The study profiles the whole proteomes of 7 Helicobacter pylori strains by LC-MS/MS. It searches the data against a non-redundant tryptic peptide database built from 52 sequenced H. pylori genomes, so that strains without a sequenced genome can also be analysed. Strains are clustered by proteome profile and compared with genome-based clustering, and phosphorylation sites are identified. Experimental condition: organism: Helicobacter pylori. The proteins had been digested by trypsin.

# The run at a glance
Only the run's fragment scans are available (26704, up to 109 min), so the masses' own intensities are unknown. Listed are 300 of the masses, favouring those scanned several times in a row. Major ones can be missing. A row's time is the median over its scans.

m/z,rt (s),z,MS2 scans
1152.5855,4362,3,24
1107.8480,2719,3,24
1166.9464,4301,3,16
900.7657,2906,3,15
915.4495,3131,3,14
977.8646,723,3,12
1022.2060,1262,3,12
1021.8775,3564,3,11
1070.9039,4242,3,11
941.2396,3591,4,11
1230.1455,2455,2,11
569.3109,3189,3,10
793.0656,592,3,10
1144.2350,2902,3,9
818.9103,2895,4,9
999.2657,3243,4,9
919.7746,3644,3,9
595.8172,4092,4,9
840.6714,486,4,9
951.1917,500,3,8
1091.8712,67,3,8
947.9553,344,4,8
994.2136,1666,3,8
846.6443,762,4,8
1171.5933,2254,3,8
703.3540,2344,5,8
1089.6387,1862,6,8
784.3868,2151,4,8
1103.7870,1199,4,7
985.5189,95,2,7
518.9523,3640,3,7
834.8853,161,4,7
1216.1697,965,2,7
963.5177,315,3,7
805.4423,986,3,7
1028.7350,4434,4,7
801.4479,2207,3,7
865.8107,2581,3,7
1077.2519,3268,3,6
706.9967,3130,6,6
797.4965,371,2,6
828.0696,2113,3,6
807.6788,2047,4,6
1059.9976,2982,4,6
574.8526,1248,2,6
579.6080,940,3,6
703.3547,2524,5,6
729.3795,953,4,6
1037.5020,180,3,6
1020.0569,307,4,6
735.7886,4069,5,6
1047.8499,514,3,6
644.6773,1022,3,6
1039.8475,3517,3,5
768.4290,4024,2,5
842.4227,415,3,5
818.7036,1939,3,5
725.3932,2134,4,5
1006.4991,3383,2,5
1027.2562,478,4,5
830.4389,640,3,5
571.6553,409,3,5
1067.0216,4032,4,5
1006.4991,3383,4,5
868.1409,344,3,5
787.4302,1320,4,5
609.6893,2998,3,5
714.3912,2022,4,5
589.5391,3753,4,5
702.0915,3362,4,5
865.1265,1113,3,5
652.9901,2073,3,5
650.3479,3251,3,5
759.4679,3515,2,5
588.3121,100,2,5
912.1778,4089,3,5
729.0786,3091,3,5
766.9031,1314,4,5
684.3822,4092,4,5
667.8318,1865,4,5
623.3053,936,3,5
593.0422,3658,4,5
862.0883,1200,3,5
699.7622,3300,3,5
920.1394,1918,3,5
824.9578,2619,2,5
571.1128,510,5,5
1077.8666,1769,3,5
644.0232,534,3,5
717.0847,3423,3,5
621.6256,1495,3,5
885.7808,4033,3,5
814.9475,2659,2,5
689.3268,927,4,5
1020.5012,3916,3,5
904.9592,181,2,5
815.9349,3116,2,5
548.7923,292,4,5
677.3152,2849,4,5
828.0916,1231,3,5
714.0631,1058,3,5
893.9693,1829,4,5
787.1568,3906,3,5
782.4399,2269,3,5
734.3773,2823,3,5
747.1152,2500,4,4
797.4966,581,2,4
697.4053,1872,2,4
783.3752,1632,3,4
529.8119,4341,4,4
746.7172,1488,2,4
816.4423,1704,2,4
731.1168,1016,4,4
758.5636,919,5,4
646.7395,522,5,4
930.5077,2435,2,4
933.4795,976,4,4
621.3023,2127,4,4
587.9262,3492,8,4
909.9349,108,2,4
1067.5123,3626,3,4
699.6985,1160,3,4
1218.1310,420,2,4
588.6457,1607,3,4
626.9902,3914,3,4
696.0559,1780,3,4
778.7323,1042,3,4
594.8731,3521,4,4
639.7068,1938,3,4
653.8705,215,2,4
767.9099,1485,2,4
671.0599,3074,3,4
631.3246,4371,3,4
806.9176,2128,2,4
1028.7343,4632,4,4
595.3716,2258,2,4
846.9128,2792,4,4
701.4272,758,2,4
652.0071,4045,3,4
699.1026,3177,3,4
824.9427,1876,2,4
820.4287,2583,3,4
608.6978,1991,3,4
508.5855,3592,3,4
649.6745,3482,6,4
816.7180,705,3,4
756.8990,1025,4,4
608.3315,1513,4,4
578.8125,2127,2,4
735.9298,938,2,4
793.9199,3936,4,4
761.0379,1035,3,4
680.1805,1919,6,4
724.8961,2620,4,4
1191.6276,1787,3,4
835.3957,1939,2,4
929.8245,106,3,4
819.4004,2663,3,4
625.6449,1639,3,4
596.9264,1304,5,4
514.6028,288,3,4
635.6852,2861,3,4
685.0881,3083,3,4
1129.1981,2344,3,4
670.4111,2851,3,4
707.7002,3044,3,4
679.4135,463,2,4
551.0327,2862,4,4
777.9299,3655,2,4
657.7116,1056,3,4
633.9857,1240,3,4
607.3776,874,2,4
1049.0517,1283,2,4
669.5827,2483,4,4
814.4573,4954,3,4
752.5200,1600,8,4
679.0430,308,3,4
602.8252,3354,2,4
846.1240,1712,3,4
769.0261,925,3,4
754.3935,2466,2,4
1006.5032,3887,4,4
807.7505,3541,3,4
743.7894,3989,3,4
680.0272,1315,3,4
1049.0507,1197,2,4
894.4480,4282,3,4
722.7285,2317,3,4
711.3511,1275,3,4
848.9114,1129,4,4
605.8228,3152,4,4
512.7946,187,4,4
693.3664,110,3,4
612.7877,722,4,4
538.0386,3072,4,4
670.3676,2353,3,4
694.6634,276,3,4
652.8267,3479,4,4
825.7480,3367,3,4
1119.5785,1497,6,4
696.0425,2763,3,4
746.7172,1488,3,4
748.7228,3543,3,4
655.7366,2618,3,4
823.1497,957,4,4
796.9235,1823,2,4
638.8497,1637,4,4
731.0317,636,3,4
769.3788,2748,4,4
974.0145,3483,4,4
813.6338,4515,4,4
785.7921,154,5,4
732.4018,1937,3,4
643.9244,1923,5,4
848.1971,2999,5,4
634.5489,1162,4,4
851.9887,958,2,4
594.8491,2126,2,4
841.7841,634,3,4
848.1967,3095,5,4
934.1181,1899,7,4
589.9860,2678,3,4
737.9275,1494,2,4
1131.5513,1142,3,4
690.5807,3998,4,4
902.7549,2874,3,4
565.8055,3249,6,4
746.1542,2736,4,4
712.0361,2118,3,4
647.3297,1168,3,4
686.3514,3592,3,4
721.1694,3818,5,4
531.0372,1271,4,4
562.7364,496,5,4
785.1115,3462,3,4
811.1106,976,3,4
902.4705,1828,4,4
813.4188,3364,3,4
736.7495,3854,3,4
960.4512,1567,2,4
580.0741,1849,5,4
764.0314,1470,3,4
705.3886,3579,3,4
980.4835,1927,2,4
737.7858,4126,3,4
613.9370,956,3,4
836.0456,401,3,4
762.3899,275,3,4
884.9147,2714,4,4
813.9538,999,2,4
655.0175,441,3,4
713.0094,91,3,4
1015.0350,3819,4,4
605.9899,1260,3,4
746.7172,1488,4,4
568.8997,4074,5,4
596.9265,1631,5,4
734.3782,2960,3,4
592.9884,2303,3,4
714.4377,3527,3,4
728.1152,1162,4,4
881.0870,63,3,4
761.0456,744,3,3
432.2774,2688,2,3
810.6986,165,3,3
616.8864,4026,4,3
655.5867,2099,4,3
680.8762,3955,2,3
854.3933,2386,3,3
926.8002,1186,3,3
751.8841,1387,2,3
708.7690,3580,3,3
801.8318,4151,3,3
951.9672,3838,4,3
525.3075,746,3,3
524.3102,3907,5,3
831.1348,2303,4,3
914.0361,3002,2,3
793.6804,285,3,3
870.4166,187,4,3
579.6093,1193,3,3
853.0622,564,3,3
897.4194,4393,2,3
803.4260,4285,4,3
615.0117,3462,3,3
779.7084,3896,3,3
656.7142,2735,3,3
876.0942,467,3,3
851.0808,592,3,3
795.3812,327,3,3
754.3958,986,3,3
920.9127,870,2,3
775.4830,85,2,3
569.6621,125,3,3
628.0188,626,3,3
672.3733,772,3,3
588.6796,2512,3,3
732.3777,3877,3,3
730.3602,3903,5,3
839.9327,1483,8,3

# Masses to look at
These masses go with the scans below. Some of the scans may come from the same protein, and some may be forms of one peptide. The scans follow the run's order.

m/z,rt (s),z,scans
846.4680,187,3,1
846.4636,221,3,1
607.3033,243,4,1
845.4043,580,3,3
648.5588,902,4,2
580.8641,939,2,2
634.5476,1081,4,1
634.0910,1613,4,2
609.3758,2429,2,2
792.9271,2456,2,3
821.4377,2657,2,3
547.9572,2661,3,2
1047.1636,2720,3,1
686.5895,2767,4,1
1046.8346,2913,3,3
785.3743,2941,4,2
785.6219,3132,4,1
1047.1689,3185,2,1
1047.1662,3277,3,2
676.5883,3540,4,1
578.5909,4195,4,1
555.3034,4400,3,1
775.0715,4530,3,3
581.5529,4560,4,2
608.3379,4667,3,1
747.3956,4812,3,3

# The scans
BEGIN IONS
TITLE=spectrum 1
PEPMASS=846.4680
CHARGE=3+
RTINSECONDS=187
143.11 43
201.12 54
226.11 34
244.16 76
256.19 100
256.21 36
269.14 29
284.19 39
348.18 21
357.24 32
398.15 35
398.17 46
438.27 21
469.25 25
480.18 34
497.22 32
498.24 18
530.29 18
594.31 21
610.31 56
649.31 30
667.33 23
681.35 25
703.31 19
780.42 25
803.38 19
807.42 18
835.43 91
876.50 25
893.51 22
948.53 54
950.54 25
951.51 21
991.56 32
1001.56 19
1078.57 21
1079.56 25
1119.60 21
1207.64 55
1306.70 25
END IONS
Assignments: 226.11 is int GPA | 244.16 is y2 | 256.21 is a2 | 284.19 is b2 | 357.24 is y3 | 398.17 is int PGNE | 438.27 is b4 | 681.35 is b6 | 780.42 is b7 | 876.50 is y8 | 893.51 is b8 | 950.54 is b9 | 991.56 is y9 | 1078.57 is y10 | 1079.56 is y10 M+1 | 1207.64 is y11 | 1306.70 is y12
Peptide: (+57.02)-LLPGNEVIGPAIVESDATTFVIPK, 70%
From: Hydantoinase/oxoprolinase family protein (RGC53_06750, A0AAW8XF78), if the peptide is right

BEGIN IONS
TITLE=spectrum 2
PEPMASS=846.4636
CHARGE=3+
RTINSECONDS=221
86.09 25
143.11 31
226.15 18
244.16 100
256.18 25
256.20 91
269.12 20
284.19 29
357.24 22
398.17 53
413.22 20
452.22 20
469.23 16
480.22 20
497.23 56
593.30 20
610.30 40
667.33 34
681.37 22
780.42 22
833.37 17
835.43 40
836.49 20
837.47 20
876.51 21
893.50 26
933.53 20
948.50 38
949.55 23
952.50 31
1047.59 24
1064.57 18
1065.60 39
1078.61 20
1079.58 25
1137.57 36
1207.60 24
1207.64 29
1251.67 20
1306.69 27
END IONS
Assignments: 226.15 is y2-18 | 244.16 is y2 | 256.20 is a2 | 284.19 is b2 | 357.24 is y3 | 398.17 is int PGNE | 497.23 is int PGNEV | 681.37 is b6 | 780.42 is b7 | 876.51 is y8 | 893.50 is b8 | 933.53 is b9-17 | 1047.59 is b10 | 1078.61 is y10 | 1207.60 is y11 | 1306.69 is y12
Peptide: (+57.02)-LLPGNEVIGPAIVESDATTFVIPK, 35%
From: Hydantoinase/oxoprolinase family protein (RGC53_06750, A0AAW8XF78), if the peptide is right

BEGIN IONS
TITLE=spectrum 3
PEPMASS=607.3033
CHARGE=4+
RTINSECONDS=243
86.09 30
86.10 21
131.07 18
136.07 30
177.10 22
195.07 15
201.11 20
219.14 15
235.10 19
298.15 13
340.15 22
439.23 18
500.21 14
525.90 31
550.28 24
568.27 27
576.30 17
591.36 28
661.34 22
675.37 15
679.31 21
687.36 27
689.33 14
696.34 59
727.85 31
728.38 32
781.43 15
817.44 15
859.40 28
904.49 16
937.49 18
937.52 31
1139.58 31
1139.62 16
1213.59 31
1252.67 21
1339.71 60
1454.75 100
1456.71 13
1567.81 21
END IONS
Assignments: 136.07 is Imm-Y | 195.07 is b2-17 | 340.15 is b3 | 439.23 is b4 | 550.28 is y5 | 568.27 is b5 | 661.34 is y12-18^2 | 679.31 is b6-17 | 687.36 is y6 | 696.34 is b6 | 727.85 is y13^2 | 859.40 is b7 | 937.49 is y8 | 1139.58 is y10 | 1213.59 is precursor^2 | 1252.67 is y11 | 1339.71 is y12 | 1454.75 is y13 | 1567.81 is y14
Peptide: NPQVEQYLN(+0.98)SLTTHLHQAFGK, 85%; alternatively NPQVEQYLNSLTTHLHQAFGK at M+1, 5%
The extra dalton could be deamidation or an isotope peak.
From: NAD(P)H-dependent oxidoreductase (F7218_07480, A0A5M8VN75)

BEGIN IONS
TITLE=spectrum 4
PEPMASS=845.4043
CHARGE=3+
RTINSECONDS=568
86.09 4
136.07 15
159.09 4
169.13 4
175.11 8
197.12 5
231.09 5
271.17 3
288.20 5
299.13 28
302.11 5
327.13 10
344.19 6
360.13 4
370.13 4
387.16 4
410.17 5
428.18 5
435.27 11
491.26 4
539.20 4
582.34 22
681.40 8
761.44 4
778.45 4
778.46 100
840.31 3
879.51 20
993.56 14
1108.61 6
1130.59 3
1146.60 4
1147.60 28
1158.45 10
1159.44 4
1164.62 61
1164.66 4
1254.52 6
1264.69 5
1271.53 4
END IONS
Assignments: 86.09 is Imm-L/I | 271.17 is y2-17 | 288.20 is y2 | 299.13 is a2 | 327.13 is b2 | 344.19 is int PVF | 360.13 is int TEE | 387.16 is int GNNT | 410.17 is b3-18 | 428.18 is b3 | 435.27 is y3 | 491.26 is int PVFF | 539.20 is b4-18 | 582.34 is y4 | 681.40 is y5 | 761.44 is y6-17 | 778.46 is y6 | 840.31 is b7-17 | 879.51 is y7 | 993.56 is y8 | 1146.60 is y10-18 | 1147.60 is y10-17 | 1158.45 is b9 | 1159.44 is b9 M+1 | 1164.62 is y10 | 1254.52 is b10-17 | 1271.53 is b10
Peptide: YYTEEGNWDLVGNNTPVFFIR, 99%
From: Catalase (katA, P77872)

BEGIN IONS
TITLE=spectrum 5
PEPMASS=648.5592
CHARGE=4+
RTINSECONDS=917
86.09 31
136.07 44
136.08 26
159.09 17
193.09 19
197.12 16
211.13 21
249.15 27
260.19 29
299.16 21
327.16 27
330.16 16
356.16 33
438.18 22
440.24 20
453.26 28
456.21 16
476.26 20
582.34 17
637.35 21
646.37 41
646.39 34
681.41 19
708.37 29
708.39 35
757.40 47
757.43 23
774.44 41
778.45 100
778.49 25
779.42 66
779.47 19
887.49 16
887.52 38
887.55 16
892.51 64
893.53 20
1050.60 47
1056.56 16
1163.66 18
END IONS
Assignments: no assignments
Peptide: not identified

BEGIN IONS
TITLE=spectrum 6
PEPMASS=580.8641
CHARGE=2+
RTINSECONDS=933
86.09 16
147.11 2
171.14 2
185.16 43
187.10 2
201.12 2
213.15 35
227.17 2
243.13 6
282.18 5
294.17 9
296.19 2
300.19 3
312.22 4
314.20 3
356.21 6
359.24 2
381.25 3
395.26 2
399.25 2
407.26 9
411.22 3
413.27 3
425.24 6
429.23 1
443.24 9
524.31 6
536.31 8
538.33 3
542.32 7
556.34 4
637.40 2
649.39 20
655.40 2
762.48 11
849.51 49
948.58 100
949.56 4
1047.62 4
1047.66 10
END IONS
Assignments: 86.09 is Imm-L/I | 147.11 is y1 | 185.16 is a2 | 213.15 is b2 | 227.17 is int IL | 243.13 is int LE | 282.18 is int VSI-18 | 294.17 is y2 | 296.19 is int SIL-18 | 300.19 is int VSI | 312.22 is b3 | 314.20 is int SIL | 356.21 is int ILE | 381.25 is b4-18 | 399.25 is b4 | 407.26 is y3 | 413.27 is int VSIL | 443.24 is int SILE | 524.31 is y9^2 | 536.31 is y4 | 649.39 is y5 | 762.48 is y6 | 849.51 is y7 | 948.58 is y8 | 1047.66 is y9
Peptide: IVVSILEIFK, 99%
From: Small ribosomal subunit protein uS8 (rpsH, P66621)

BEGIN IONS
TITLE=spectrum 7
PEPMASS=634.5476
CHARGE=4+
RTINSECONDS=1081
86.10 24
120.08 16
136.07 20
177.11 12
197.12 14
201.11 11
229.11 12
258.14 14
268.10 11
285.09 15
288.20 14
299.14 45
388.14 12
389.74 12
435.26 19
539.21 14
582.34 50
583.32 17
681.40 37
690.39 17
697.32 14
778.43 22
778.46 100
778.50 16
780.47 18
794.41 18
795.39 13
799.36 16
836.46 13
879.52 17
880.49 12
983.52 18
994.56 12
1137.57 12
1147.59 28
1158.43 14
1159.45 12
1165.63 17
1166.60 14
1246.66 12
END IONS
Compared with scan 4, the neutral mass is about 0.97 Da heavier. Shared peaks include that scan's b9, y2, y3, y4, y5, y6 and y7.
Assignments: 86.10 is Imm-L/I | 120.08 is Imm-F | 288.20 is y2 | 299.14 is a2 | 389.74 is y6^2 | 435.26 is y3 | 539.21 is b4-18 | 582.34 is y4 | 583.32 is y10^2 | 681.40 is y5 | 778.46 is y6 | 879.52 is y7 | 994.56 is y8 | 1147.59 is y10-18 | 1158.43 is b9 | 1165.63 is y10 | 1246.66 is y11-18
Peptide: YYTEEGNWDLVGNN(+0.98)TPVFFIR, 55%; alternatively YYTEEGNWDLVGN(+0.98)NTPVFFIR, 15%; alternatively YYTEEGN(+0.98)WDLVGNNTPVFFIR, 10%
The fragments leave the site open.
From: Catalase (katA, P77872)

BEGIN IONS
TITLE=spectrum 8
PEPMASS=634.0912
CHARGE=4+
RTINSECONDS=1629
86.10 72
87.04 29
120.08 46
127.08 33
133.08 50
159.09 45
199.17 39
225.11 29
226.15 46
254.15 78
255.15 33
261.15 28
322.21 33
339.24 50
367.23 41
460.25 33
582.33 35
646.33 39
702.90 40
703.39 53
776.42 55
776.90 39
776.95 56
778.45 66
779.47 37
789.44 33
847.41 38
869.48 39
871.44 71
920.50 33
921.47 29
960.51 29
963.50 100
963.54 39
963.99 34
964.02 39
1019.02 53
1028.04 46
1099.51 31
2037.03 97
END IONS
Assignments: 86.10 is Imm-L/I | 120.08 is Imm-F | 127.08 is a2 | 226.15 is a3 | 254.15 is b3 | 255.15 is b3 M+1 | 339.24 is a4 | 367.23 is b4 | 460.25 is y3 | 646.33 is y10^2 | 702.90 is y11^2 | 776.42 is y12^2 | 778.45 is b8-18 | 847.41 is y7-17 | 869.48 is y13^2 | 960.51 is y8-17 | 963.50 is y15^2 | 963.99 is y15^2 M+1 | 1019.02 is y16-17^2 | 2037.03 is y16-17
Peptide: GPVLLQSTWFLEK(+57.02)LAAFDRER, 20%; alternatively GPVLLQSTWFLE(+57.02)KLAAFDRER, 10%; alternatively GPVLLQSTWFLEKLAAFD(+57.02)RER, 5%
The fragments leave the site open.
From: Catalase (katA, P77872), if the peptide is right

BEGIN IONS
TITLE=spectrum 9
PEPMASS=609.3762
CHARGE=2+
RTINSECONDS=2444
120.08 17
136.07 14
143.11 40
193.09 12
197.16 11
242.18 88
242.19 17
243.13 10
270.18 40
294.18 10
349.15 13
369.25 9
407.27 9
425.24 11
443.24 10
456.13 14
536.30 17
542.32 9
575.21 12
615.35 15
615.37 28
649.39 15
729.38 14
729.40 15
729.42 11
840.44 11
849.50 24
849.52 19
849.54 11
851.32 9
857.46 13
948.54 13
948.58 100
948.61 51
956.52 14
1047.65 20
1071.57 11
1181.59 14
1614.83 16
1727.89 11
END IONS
Against scan 6, the neutral mass is about 57.02 Da heavier. The peaks in common include scan 6's y2, y3, y4, y5, y7, y8 and y9. Shifted by that mass: that scan's b2 to 270.18, b3 to 369.25.
Assignments: 120.08 is Imm-F | 143.11 is a1 | 242.18 is a2 | 270.18 is b2 | 294.18 is y2 | 369.25 is b3 | 407.27 is y3 | 425.24 is y7^2 | 443.24 is int SILE | 536.30 is y4 | 649.39 is y5 | 849.50 is y7 | 948.58 is y8 | 1047.65 is y9
Peptide: (+57.02)-IVVSILEIFK, 80%
From: Small ribosomal subunit protein uS8 (rpsH, P66621), if the peptide is right

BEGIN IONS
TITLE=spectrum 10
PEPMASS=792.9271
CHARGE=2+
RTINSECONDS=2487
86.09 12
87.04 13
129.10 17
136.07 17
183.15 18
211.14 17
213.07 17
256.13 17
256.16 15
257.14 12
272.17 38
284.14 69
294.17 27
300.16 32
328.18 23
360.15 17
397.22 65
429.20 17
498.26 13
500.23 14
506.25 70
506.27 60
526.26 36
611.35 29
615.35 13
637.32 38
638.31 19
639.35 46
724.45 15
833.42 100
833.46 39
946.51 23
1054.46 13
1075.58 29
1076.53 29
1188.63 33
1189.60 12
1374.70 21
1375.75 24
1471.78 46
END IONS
Assignments: 183.15 is a2 | 211.14 is b2 | 284.14 is int PW | 294.17 is y2 | 360.15 is int PDF | 397.22 is b3 | 506.27 is y4 | 526.26 is int PWIE | 637.32 is y5 | 639.35 is b5 | 833.42 is y7 | 946.51 is y8 | 1075.58 is y9 | 1188.63 is y10 | 1374.70 is y11 | 1471.78 is y12
Peptide: IPWIELPVMPDFK, 99%
From: Signal peptidase I (lepB, O25300)

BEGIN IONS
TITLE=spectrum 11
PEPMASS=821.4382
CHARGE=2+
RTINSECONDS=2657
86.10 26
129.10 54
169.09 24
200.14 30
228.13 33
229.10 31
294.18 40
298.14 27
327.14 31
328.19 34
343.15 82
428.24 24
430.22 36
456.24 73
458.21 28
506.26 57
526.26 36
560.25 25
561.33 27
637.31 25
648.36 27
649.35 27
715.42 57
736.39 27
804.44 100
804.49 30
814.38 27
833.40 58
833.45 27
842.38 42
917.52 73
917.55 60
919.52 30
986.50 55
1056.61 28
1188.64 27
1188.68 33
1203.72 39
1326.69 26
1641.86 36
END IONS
Compared with scan 10, this peptide measures about 57.02 Da heavier. The peaks in common include scan 10's y2, y4, y5, y7 and y10.
Assignments: 86.10 is Imm-L/I | 294.18 is y2 | 506.26 is y4 | 637.31 is y5 | 736.39 is y6 | 833.40 is y7 | 1188.64 is y10 | 1641.86 is precursor
Peptide: (+57.02)-IPWIELPVMPDFK, 70%
From: Signal peptidase I (lepB, O25300), if the peptide is right

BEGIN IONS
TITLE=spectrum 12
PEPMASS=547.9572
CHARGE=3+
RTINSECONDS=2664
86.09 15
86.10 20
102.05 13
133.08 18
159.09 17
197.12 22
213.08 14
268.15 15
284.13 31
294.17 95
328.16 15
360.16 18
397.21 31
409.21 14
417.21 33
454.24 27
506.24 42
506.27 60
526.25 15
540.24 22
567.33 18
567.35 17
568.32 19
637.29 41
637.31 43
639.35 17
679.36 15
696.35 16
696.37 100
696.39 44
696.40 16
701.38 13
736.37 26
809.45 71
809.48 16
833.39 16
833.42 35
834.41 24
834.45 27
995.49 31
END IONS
Compared with scan 10, the neutral mass is about 57.01 Da heavier. The peaks in common include that scan's y2, y4, y5 and y7. Moved by the same mass: that scan's b3 to 454.24, b5 to 696.37.
Assignments: 213.08 is int PD | 294.17 is y2 | 360.16 is int PDF | 409.21 is y3 | 417.21 is y7^2 | 454.24 is b3 | 506.27 is y4 | 567.33 is b4 | 637.31 is y5 | 639.35 is int PWIEL | 679.36 is y11-17^2 | 696.37 is b5 | 736.37 is y6 | 809.45 is b6 | 833.42 is y7
Peptide: (+57.02)-IPWIELPVMPDFK, 70%
From: Signal peptidase I (lepB, O25300), if the peptide is right

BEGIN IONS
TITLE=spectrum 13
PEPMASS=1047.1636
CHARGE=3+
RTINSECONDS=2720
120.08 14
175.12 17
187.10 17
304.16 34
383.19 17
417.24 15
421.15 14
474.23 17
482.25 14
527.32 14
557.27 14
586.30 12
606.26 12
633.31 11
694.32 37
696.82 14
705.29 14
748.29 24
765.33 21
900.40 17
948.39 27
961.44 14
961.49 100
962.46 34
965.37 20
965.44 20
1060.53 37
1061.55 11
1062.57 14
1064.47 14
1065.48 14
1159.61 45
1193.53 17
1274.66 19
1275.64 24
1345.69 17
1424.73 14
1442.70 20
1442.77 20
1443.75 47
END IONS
Assignments: 175.12 is y1 | 474.23 is y4 | 694.32 is y6 | 748.29 is b6-17 | 765.33 is b6 | 948.39 is b8-17 | 961.49 is y9 | 965.37 is b8 | 965.44 is y19-17^2 | 1060.53 is y10 | 1061.55 is y10 M+1 | 1064.47 is b9 | 1065.48 is b9 M+1 | 1159.61 is y11 | 1193.53 is b10 | 1274.66 is y12 | 1345.69 is y13 | 1424.73 is y14-18 | 1442.70 is y14
Peptide: NPENYFAEVEQAAFSPAN(+0.98)VVPGIGYSPDR, 80%; alternatively NPENYFAEVEQAAFSPANVVPGIGYSPDR at M+1, 10%
The extra dalton could be deamidation or an isotope peak.
From: Catalase (katA, P77872)

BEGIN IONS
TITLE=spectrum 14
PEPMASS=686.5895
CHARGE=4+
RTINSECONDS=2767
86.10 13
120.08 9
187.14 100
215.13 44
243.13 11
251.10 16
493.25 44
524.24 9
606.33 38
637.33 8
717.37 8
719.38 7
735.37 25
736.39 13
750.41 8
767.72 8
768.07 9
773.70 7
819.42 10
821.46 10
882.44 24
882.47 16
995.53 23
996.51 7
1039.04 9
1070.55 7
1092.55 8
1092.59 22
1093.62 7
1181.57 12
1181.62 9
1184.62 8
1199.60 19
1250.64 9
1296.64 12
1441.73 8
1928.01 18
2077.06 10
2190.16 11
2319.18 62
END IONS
Assignments: no assignments
Peptide: unidentified

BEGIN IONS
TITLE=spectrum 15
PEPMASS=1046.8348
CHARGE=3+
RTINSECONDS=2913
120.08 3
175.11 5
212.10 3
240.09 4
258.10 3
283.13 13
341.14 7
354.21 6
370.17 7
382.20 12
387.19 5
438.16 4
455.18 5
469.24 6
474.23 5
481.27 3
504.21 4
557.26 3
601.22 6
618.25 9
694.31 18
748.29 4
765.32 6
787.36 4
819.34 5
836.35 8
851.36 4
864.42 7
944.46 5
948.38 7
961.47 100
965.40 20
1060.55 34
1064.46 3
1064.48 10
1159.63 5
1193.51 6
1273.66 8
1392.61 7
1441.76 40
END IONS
Assignments: 341.14 is b3 | 370.17 is y3-17 | 382.20 is int PANV | 387.19 is y3 | 438.16 is b4-17 | 455.18 is b4 | 474.23 is y4 | 481.27 is int PANVV | 504.21 is int PENY | 601.22 is b5-17 | 618.25 is b5 | 694.31 is y6 | 748.29 is b6-17 | 765.32 is b6 | 819.34 is b7-17 | 836.35 is b7 | 864.42 is y8 | 944.46 is y9-17 | 948.38 is b8-17 | 961.47 is y9 | 965.40 is b8 | 1060.55 is y10 | 1064.48 is b9 | 1159.63 is y11 | 1193.51 is b10 | 1273.66 is y12 | 1392.61 is b12 | 1441.76 is y14
Peptide: NPENYFAEVEQAAFSPANVVPGIGYSPDR, 98%
From: Catalase (katA, P77872)

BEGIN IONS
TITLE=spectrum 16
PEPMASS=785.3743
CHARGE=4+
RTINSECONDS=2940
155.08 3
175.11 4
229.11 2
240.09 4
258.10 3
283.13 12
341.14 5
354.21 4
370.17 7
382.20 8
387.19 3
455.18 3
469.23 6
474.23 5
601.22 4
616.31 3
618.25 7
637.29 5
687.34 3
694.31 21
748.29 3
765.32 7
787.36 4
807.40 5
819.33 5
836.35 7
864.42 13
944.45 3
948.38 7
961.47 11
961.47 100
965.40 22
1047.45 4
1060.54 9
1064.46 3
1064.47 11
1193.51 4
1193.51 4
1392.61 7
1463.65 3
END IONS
Same neutral mass as scan 15, in a different charge state and at about the same time. Shared peaks include scan 15's b10, b12, y3, y4, y6, y8, y9 and y10.
Assignments: 229.11 is y4-17^2 | 341.14 is b3 | 370.17 is y3-17 | 382.20 is int PANV | 387.19 is y3 | 455.18 is b4 | 474.23 is y4 | 601.22 is b5-17 | 618.25 is b5 | 637.29 is y5 | 694.31 is y6 | 748.29 is b6-17 | 765.32 is b6 | 807.40 is y7 | 819.33 is b7-17 | 836.35 is b7 | 864.42 is y8 | 944.45 is y9-17 | 948.38 is b8-17 | 961.47 is y9 | 965.40 is b8 | 1047.45 is b9-17 | 1060.54 is y10 | 1064.47 is b9 | 1193.51 is b10 | 1392.61 is b12 | 1463.65 is b13
Peptide: NPENYFAEVEQAAFSPANVVPGIGYSPDR, 55%; alternatively NPENYFAEVEQAAFAPSNVVPGIGYSPDR, 45%
The fragments do not clearly separate these candidates.
From: Catalase (katA, P77872), if the peptide is right

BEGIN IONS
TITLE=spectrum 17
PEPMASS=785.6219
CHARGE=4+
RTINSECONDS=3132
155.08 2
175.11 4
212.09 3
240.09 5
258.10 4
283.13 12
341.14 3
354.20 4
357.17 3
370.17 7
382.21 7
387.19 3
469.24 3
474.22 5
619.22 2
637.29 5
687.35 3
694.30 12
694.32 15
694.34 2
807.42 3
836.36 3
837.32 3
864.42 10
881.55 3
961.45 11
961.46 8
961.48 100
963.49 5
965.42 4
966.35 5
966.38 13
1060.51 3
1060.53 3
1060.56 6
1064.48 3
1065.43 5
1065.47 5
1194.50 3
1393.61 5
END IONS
Against scan 15, the neutral mass is about 0.98 Da heavier. The peaks in common include that scan's b3, y3, y4, y6, y8, y9 and y10. Moved by the same mass: that scan's b5 to 619.22, b7 to 837.32, b8 to 966.38, b9 to 1065.43, b10 to 1194.50.
Assignments: 175.11 is y1 | 212.09 is b2 | 341.14 is b3 | 357.17 is int VEQ | 370.17 is y3-17 | 382.21 is int PANV | 387.19 is y3 | 474.22 is y4 | 619.22 is b5 | 637.29 is y5 | 694.32 is y6 | 807.42 is y7 | 837.32 is b7 | 864.42 is y8 | 961.48 is y9 | 966.38 is b8 | 1060.53 is y10 | 1065.43 is b9 | 1194.50 is b10 | 1393.61 is b12
Peptide: NPEN(+0.98)YFAEVEQAAFSPANVVPGIGYSPDR, 75%; alternatively N(+0.98)PENYFAEVEQAAFSPANVVPGIGYSPDR, 20%
The fragments leave the site open.
From: Catalase (katA, P77872)

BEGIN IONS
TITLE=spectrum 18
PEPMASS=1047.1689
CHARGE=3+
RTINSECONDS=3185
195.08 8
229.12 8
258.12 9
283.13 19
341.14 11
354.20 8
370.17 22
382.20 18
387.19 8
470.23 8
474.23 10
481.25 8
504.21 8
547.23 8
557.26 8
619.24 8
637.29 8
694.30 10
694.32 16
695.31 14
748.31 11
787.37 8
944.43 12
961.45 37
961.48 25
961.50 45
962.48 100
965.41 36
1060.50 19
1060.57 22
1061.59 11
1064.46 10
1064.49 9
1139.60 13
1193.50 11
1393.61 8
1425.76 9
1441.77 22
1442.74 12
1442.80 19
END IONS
Assignments: 195.08 is b2-17 | 341.14 is b3 | 370.17 is y3-17 | 382.20 is int PANV | 387.19 is y3 | 474.23 is y4 | 481.25 is y9^2 | 504.21 is int PENY | 637.29 is y5 | 694.32 is y6 | 748.31 is b6-17 | 944.43 is y9-17 | 961.48 is y9 | 962.48 is y9 M+1 | 965.41 is b8 | 1060.57 is y10 | 1064.46 is b9 | 1193.50 is b10 | 1441.77 is y14
Peptide: NPENYFAEVEQAAFSPANVVPGIGYSPDR at M+1, 70%; alternatively NPENYFAEVEQAAFSPAN(+0.98)VVPGIGYSPDR, 10%
The extra dalton could be deamidation or an isotope peak.
From: Catalase (katA, P77872), if the peptide is right

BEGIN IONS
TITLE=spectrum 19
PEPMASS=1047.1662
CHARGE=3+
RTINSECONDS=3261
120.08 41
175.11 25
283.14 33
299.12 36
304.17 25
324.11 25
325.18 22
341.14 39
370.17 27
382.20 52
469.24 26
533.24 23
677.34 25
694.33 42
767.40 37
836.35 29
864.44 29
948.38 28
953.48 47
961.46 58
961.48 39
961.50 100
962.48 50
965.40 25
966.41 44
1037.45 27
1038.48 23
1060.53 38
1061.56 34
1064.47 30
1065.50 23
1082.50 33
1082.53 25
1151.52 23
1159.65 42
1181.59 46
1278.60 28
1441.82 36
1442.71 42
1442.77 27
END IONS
Relative to scan 15, the neutral mass is about 0.99 Da heavier. Recurring here: scan 15's b7, b8, b9, y6, y8, y9, y10 and y11.
Assignments: 175.11 is y1 | 324.11 is b3-17 | 341.14 is b3 | 370.17 is y3-17 | 694.33 is y6 | 836.35 is b7 | 864.44 is y8 | 948.38 is b8-17 | 961.48 is y9 | 965.40 is b8 | 1038.48 is y20^2 | 1060.53 is y10 | 1064.47 is b9 | 1159.65 is y11 | 1442.71 is y14
Peptide: NPENYFAEVEQAAFSPAN(+0.98)VVPGIGYSPDR, 60%; alternatively NPENYFAEVEQAAFSPANVVPGIGYSPDR at M+1, 25%
From: Catalase (katA, P77872)

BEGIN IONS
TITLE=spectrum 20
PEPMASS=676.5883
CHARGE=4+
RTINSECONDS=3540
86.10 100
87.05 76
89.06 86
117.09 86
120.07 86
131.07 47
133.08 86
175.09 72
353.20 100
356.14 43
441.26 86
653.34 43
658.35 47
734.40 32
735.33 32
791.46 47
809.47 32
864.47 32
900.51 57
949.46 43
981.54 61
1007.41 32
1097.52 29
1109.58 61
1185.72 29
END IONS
Assignments: no assignments
Peptide: not identified

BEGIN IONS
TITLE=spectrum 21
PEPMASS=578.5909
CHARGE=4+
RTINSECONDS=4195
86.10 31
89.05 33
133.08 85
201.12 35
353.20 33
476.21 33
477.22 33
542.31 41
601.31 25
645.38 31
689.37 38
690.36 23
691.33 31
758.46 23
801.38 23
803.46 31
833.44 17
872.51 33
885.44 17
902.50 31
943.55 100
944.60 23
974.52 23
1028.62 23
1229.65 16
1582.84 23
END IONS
Assignments: no assignments
Peptide: not identified

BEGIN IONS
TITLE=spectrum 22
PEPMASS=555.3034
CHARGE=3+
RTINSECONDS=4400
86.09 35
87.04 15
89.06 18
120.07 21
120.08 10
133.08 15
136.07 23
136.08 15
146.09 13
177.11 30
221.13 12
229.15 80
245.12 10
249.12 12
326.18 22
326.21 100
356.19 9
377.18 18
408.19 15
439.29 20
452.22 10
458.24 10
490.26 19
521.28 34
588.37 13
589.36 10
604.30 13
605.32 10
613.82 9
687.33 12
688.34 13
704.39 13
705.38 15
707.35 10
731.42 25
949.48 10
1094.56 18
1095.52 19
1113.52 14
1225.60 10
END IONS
Assignments: 86.09 is Imm-L/I | 120.08 is Imm-F | 221.13 is a2 | 229.15 is y2 | 249.12 is b2 | 326.21 is y3 | 356.19 is int QLN | 377.18 is b3 | 408.19 is int PFY | 439.29 is y4 | 490.26 is b4 | 521.28 is int PFYI | 604.30 is b5 | 605.32 is b5 M+1 | 687.33 is b6-18 | 688.34 is b6-17 | 705.38 is b6 | 949.48 is b8 | 1094.56 is b9-18 | 1095.52 is b9-17 | 1225.60 is b10
Peptide: FTQLNTPFYILPPI, 99%
From: tRNA threonylcarbamoyladenosine biosynthesis protein TsaB (HGK51_02020, A0ABD7CC95)

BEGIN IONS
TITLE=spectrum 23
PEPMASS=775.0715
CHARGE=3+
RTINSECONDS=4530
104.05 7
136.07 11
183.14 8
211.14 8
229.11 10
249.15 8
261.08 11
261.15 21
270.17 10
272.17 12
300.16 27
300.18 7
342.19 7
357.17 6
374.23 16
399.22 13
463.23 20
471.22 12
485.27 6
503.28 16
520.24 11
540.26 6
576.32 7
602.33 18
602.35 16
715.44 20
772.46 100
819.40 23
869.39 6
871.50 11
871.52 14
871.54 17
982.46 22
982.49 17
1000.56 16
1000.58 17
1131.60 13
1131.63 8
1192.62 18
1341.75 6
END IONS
Assignments: 261.15 is y2 | 272.17 is a2 | 300.18 is b2 | 374.23 is y3 | 399.22 is int EVGI | 463.23 is b3 | 471.22 is int PLME | 485.27 is y4-18 | 503.28 is y4 | 520.24 is int YLQD | 576.32 is b4 | 602.35 is y5 | 715.44 is y6 | 772.46 is y7 | 819.40 is b6 | 871.52 is y8 | 982.46 is b7 | 1000.58 is y9 | 1131.60 is y10 | 1192.62 is b9 | 1341.75 is y12
Peptide: IWYLQDYPLMEVGIVELNK, 99%
From: Catalase (katA, P77872)

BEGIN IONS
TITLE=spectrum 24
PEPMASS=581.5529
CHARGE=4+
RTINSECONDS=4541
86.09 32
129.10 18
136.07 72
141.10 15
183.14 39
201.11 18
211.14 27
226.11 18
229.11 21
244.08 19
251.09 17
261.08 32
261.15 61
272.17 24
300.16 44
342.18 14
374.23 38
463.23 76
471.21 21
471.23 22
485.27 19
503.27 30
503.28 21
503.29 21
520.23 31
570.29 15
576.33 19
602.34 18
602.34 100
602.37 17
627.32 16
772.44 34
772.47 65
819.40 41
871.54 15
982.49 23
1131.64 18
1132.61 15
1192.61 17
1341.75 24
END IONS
The same neutral mass as scan 23, in a different charge state and at about the same time. Recurring here: scan 23's b6, b9, y2, y3, y4, y5, y7 and y12.
Assignments: 261.15 is y2 | 272.17 is a2 | 300.16 is b2 | 374.23 is y3 | 463.23 is b3 | 471.23 is int PLME | 485.27 is y4-18 | 503.28 is y4 | 570.29 is int PLMEV | 576.33 is b4 | 602.34 is y5 | 627.32 is int PLMEVG | 772.47 is y7 | 819.40 is b6 | 871.54 is y8 | 982.49 is b7 | 1131.64 is y10 | 1192.61 is b9 | 1341.75 is y12
Peptide: IWYLQDYPLMEVGIVELNK, 99%
From: Catalase (katA, P77872)

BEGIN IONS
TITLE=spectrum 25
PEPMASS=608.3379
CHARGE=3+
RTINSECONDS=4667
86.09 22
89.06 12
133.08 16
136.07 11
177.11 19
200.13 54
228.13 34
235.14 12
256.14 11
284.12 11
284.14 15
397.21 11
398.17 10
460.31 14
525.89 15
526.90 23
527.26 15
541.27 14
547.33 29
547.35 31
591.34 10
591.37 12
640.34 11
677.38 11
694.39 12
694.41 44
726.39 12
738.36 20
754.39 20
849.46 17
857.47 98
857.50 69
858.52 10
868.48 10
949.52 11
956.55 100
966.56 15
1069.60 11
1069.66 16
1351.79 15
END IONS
Assignments: 200.13 is a2 | 228.13 is b2 | 256.14 is int PW-28 | 284.14 is int PW | 398.17 is int YFS | 460.31 is y4 | 547.35 is y5 | 677.38 is y6-17 | 694.41 is y6 | 726.39 is a7 | 754.39 is b7 | 849.46 is b8-18 | 857.47 is y7 | 949.52 is b9-17 | 956.55 is y8 | 966.56 is b9 | 1069.66 is y9
Peptide: NIVGSPWIVYFSLSLK, 90%
From: a variant or close relative of Signal peptidase I (lepB, O25300)

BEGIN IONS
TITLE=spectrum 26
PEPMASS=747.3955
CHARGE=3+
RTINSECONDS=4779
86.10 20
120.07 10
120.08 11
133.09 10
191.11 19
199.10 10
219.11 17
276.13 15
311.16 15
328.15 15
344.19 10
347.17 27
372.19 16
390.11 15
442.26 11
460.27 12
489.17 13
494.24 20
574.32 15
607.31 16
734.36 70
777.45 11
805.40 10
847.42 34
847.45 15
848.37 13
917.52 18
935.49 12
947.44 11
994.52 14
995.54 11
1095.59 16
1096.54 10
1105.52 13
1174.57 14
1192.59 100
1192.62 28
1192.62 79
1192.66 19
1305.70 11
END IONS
Assignments: 86.10 is Imm-L/I | 120.08 is Imm-F | 191.11 is a2 | 219.11 is b2 | 276.13 is int FQ | 347.17 is b3 | 390.11 is int C(+57.02)ND | 442.26 is y4-18 | 460.27 is y4 | 489.17 is int C(+57.02)NDV | 494.24 is b4 | 574.32 is y5 | 607.31 is b5 | 734.36 is y6 | 777.45 is b7 | 847.42 is y7 | 917.52 is b9-18 | 935.49 is b9 | 994.52 is y8 | 1095.59 is y9 | 1174.57 is y10-18 | 1192.62 is y10 | 1305.70 is y11
Peptide: AFQFLGLSALPTFIC(+57.02)NDVVK, 99%
From: NAD(P)H-dependent oxidoreductase (F7218_07480, A0A5M8VN75)

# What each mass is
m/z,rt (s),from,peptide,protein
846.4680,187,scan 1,(+57.02)-LLPGNEVIGPAIVESDATTFVIPK (uncertain),"Hydantoinase/oxoprolinase family protein (A0AAW8XF78), if the peptide is right"
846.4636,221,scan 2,(+57.02)-LLPGNEVIGPAIVESDATTFVIPK (only a guess),"Hydantoinase/oxoprolinase family protein (A0AAW8XF78), if the peptide is right"
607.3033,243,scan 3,NPQVEQYLN(+0.98)SLTTHLHQAFGK,NAD(P)H-dependent oxidoreductase (A0A5M8VN75)
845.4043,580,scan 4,YYTEEGNWDLVGNNTPVFFIR,katA
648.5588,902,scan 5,unknown,-
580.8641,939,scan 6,IVVSILEIFK,rpsH
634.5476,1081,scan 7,YYTEEGNWDLVGNN(+0.98)TPVFFIR (site uncertain),katA
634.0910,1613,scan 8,GPVLLQSTWFLEK(+57.02)LAAFDRER (only a guess),"katA, if the peptide is right"
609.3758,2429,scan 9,(+57.02)-IVVSILEIFK (uncertain),"rpsH, if the peptide is right"
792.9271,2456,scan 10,IPWIELPVMPDFK,lepB
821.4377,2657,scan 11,(+57.02)-IPWIELPVMPDFK (uncertain),"lepB, if the peptide is right"
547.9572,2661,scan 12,(+57.02)-IPWIELPVMPDFK (uncertain),"lepB, if the peptide is right"
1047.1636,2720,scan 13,NPENYFAEVEQAAFSPAN(+0.98)VVPGIGYSPDR (uncertain),katA
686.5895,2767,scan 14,unknown,-
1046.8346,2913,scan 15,NPENYFAEVEQAAFSPANVVPGIGYSPDR,katA
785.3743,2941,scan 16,NPENYFAEVEQAAFSPANVVPGIGYSPDR (uncertain),"katA, if the peptide is right"
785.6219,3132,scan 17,NPEN(+0.98)YFAEVEQAAFSPANVVPGIGYSPDR (site uncertain),katA
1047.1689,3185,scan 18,NPENYFAEVEQAAFSPANVVPGIGYSPDR at M+1 (uncertain),"katA, if the peptide is right"
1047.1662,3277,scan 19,NPENYFAEVEQAAFSPAN(+0.98)VVPGIGYSPDR (modification uncertain),katA
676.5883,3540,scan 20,unknown,-
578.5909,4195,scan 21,unknown,-
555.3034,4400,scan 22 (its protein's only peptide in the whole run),FTQLNTPFYILPPI,tRNA threonylcarbamoyladenosine biosynthesis protein TsaB (A0ABD7CC95) (rests on one peptide)
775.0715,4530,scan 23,IWYLQDYPLMEVGIVELNK,katA
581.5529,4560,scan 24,IWYLQDYPLMEVGIVELNK,katA
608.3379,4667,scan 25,NIVGSPWIVYFSLSLK,a variant or close relative of lepB
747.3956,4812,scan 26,AFQFLGLSALPTFIC(+57.02)NDVVK,NAD(P)H-dependent oxidoreductase (A0A5M8VN75)

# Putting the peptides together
- Scans 3 and 26: 2 peptides of NAD(P)H-dependent oxidoreductase (F7218_07480, A0A5M8VN75). These scans cover residues 154-194 of its 194 residues.
- Scans 4, 7, 13, 15, 17, 19, 23 and 24: 3 peptides of Catalase (katA, P77872). These scans cover residues 117-137 and 283-330 of its 505 residues. Scans 8, 16 and 18 may belong here too.
- Scans 10 and 25: 2 peptides of Signal peptidase I (lepB, O25300) or of its close relatives. Scans 11 and 12 may belong here too.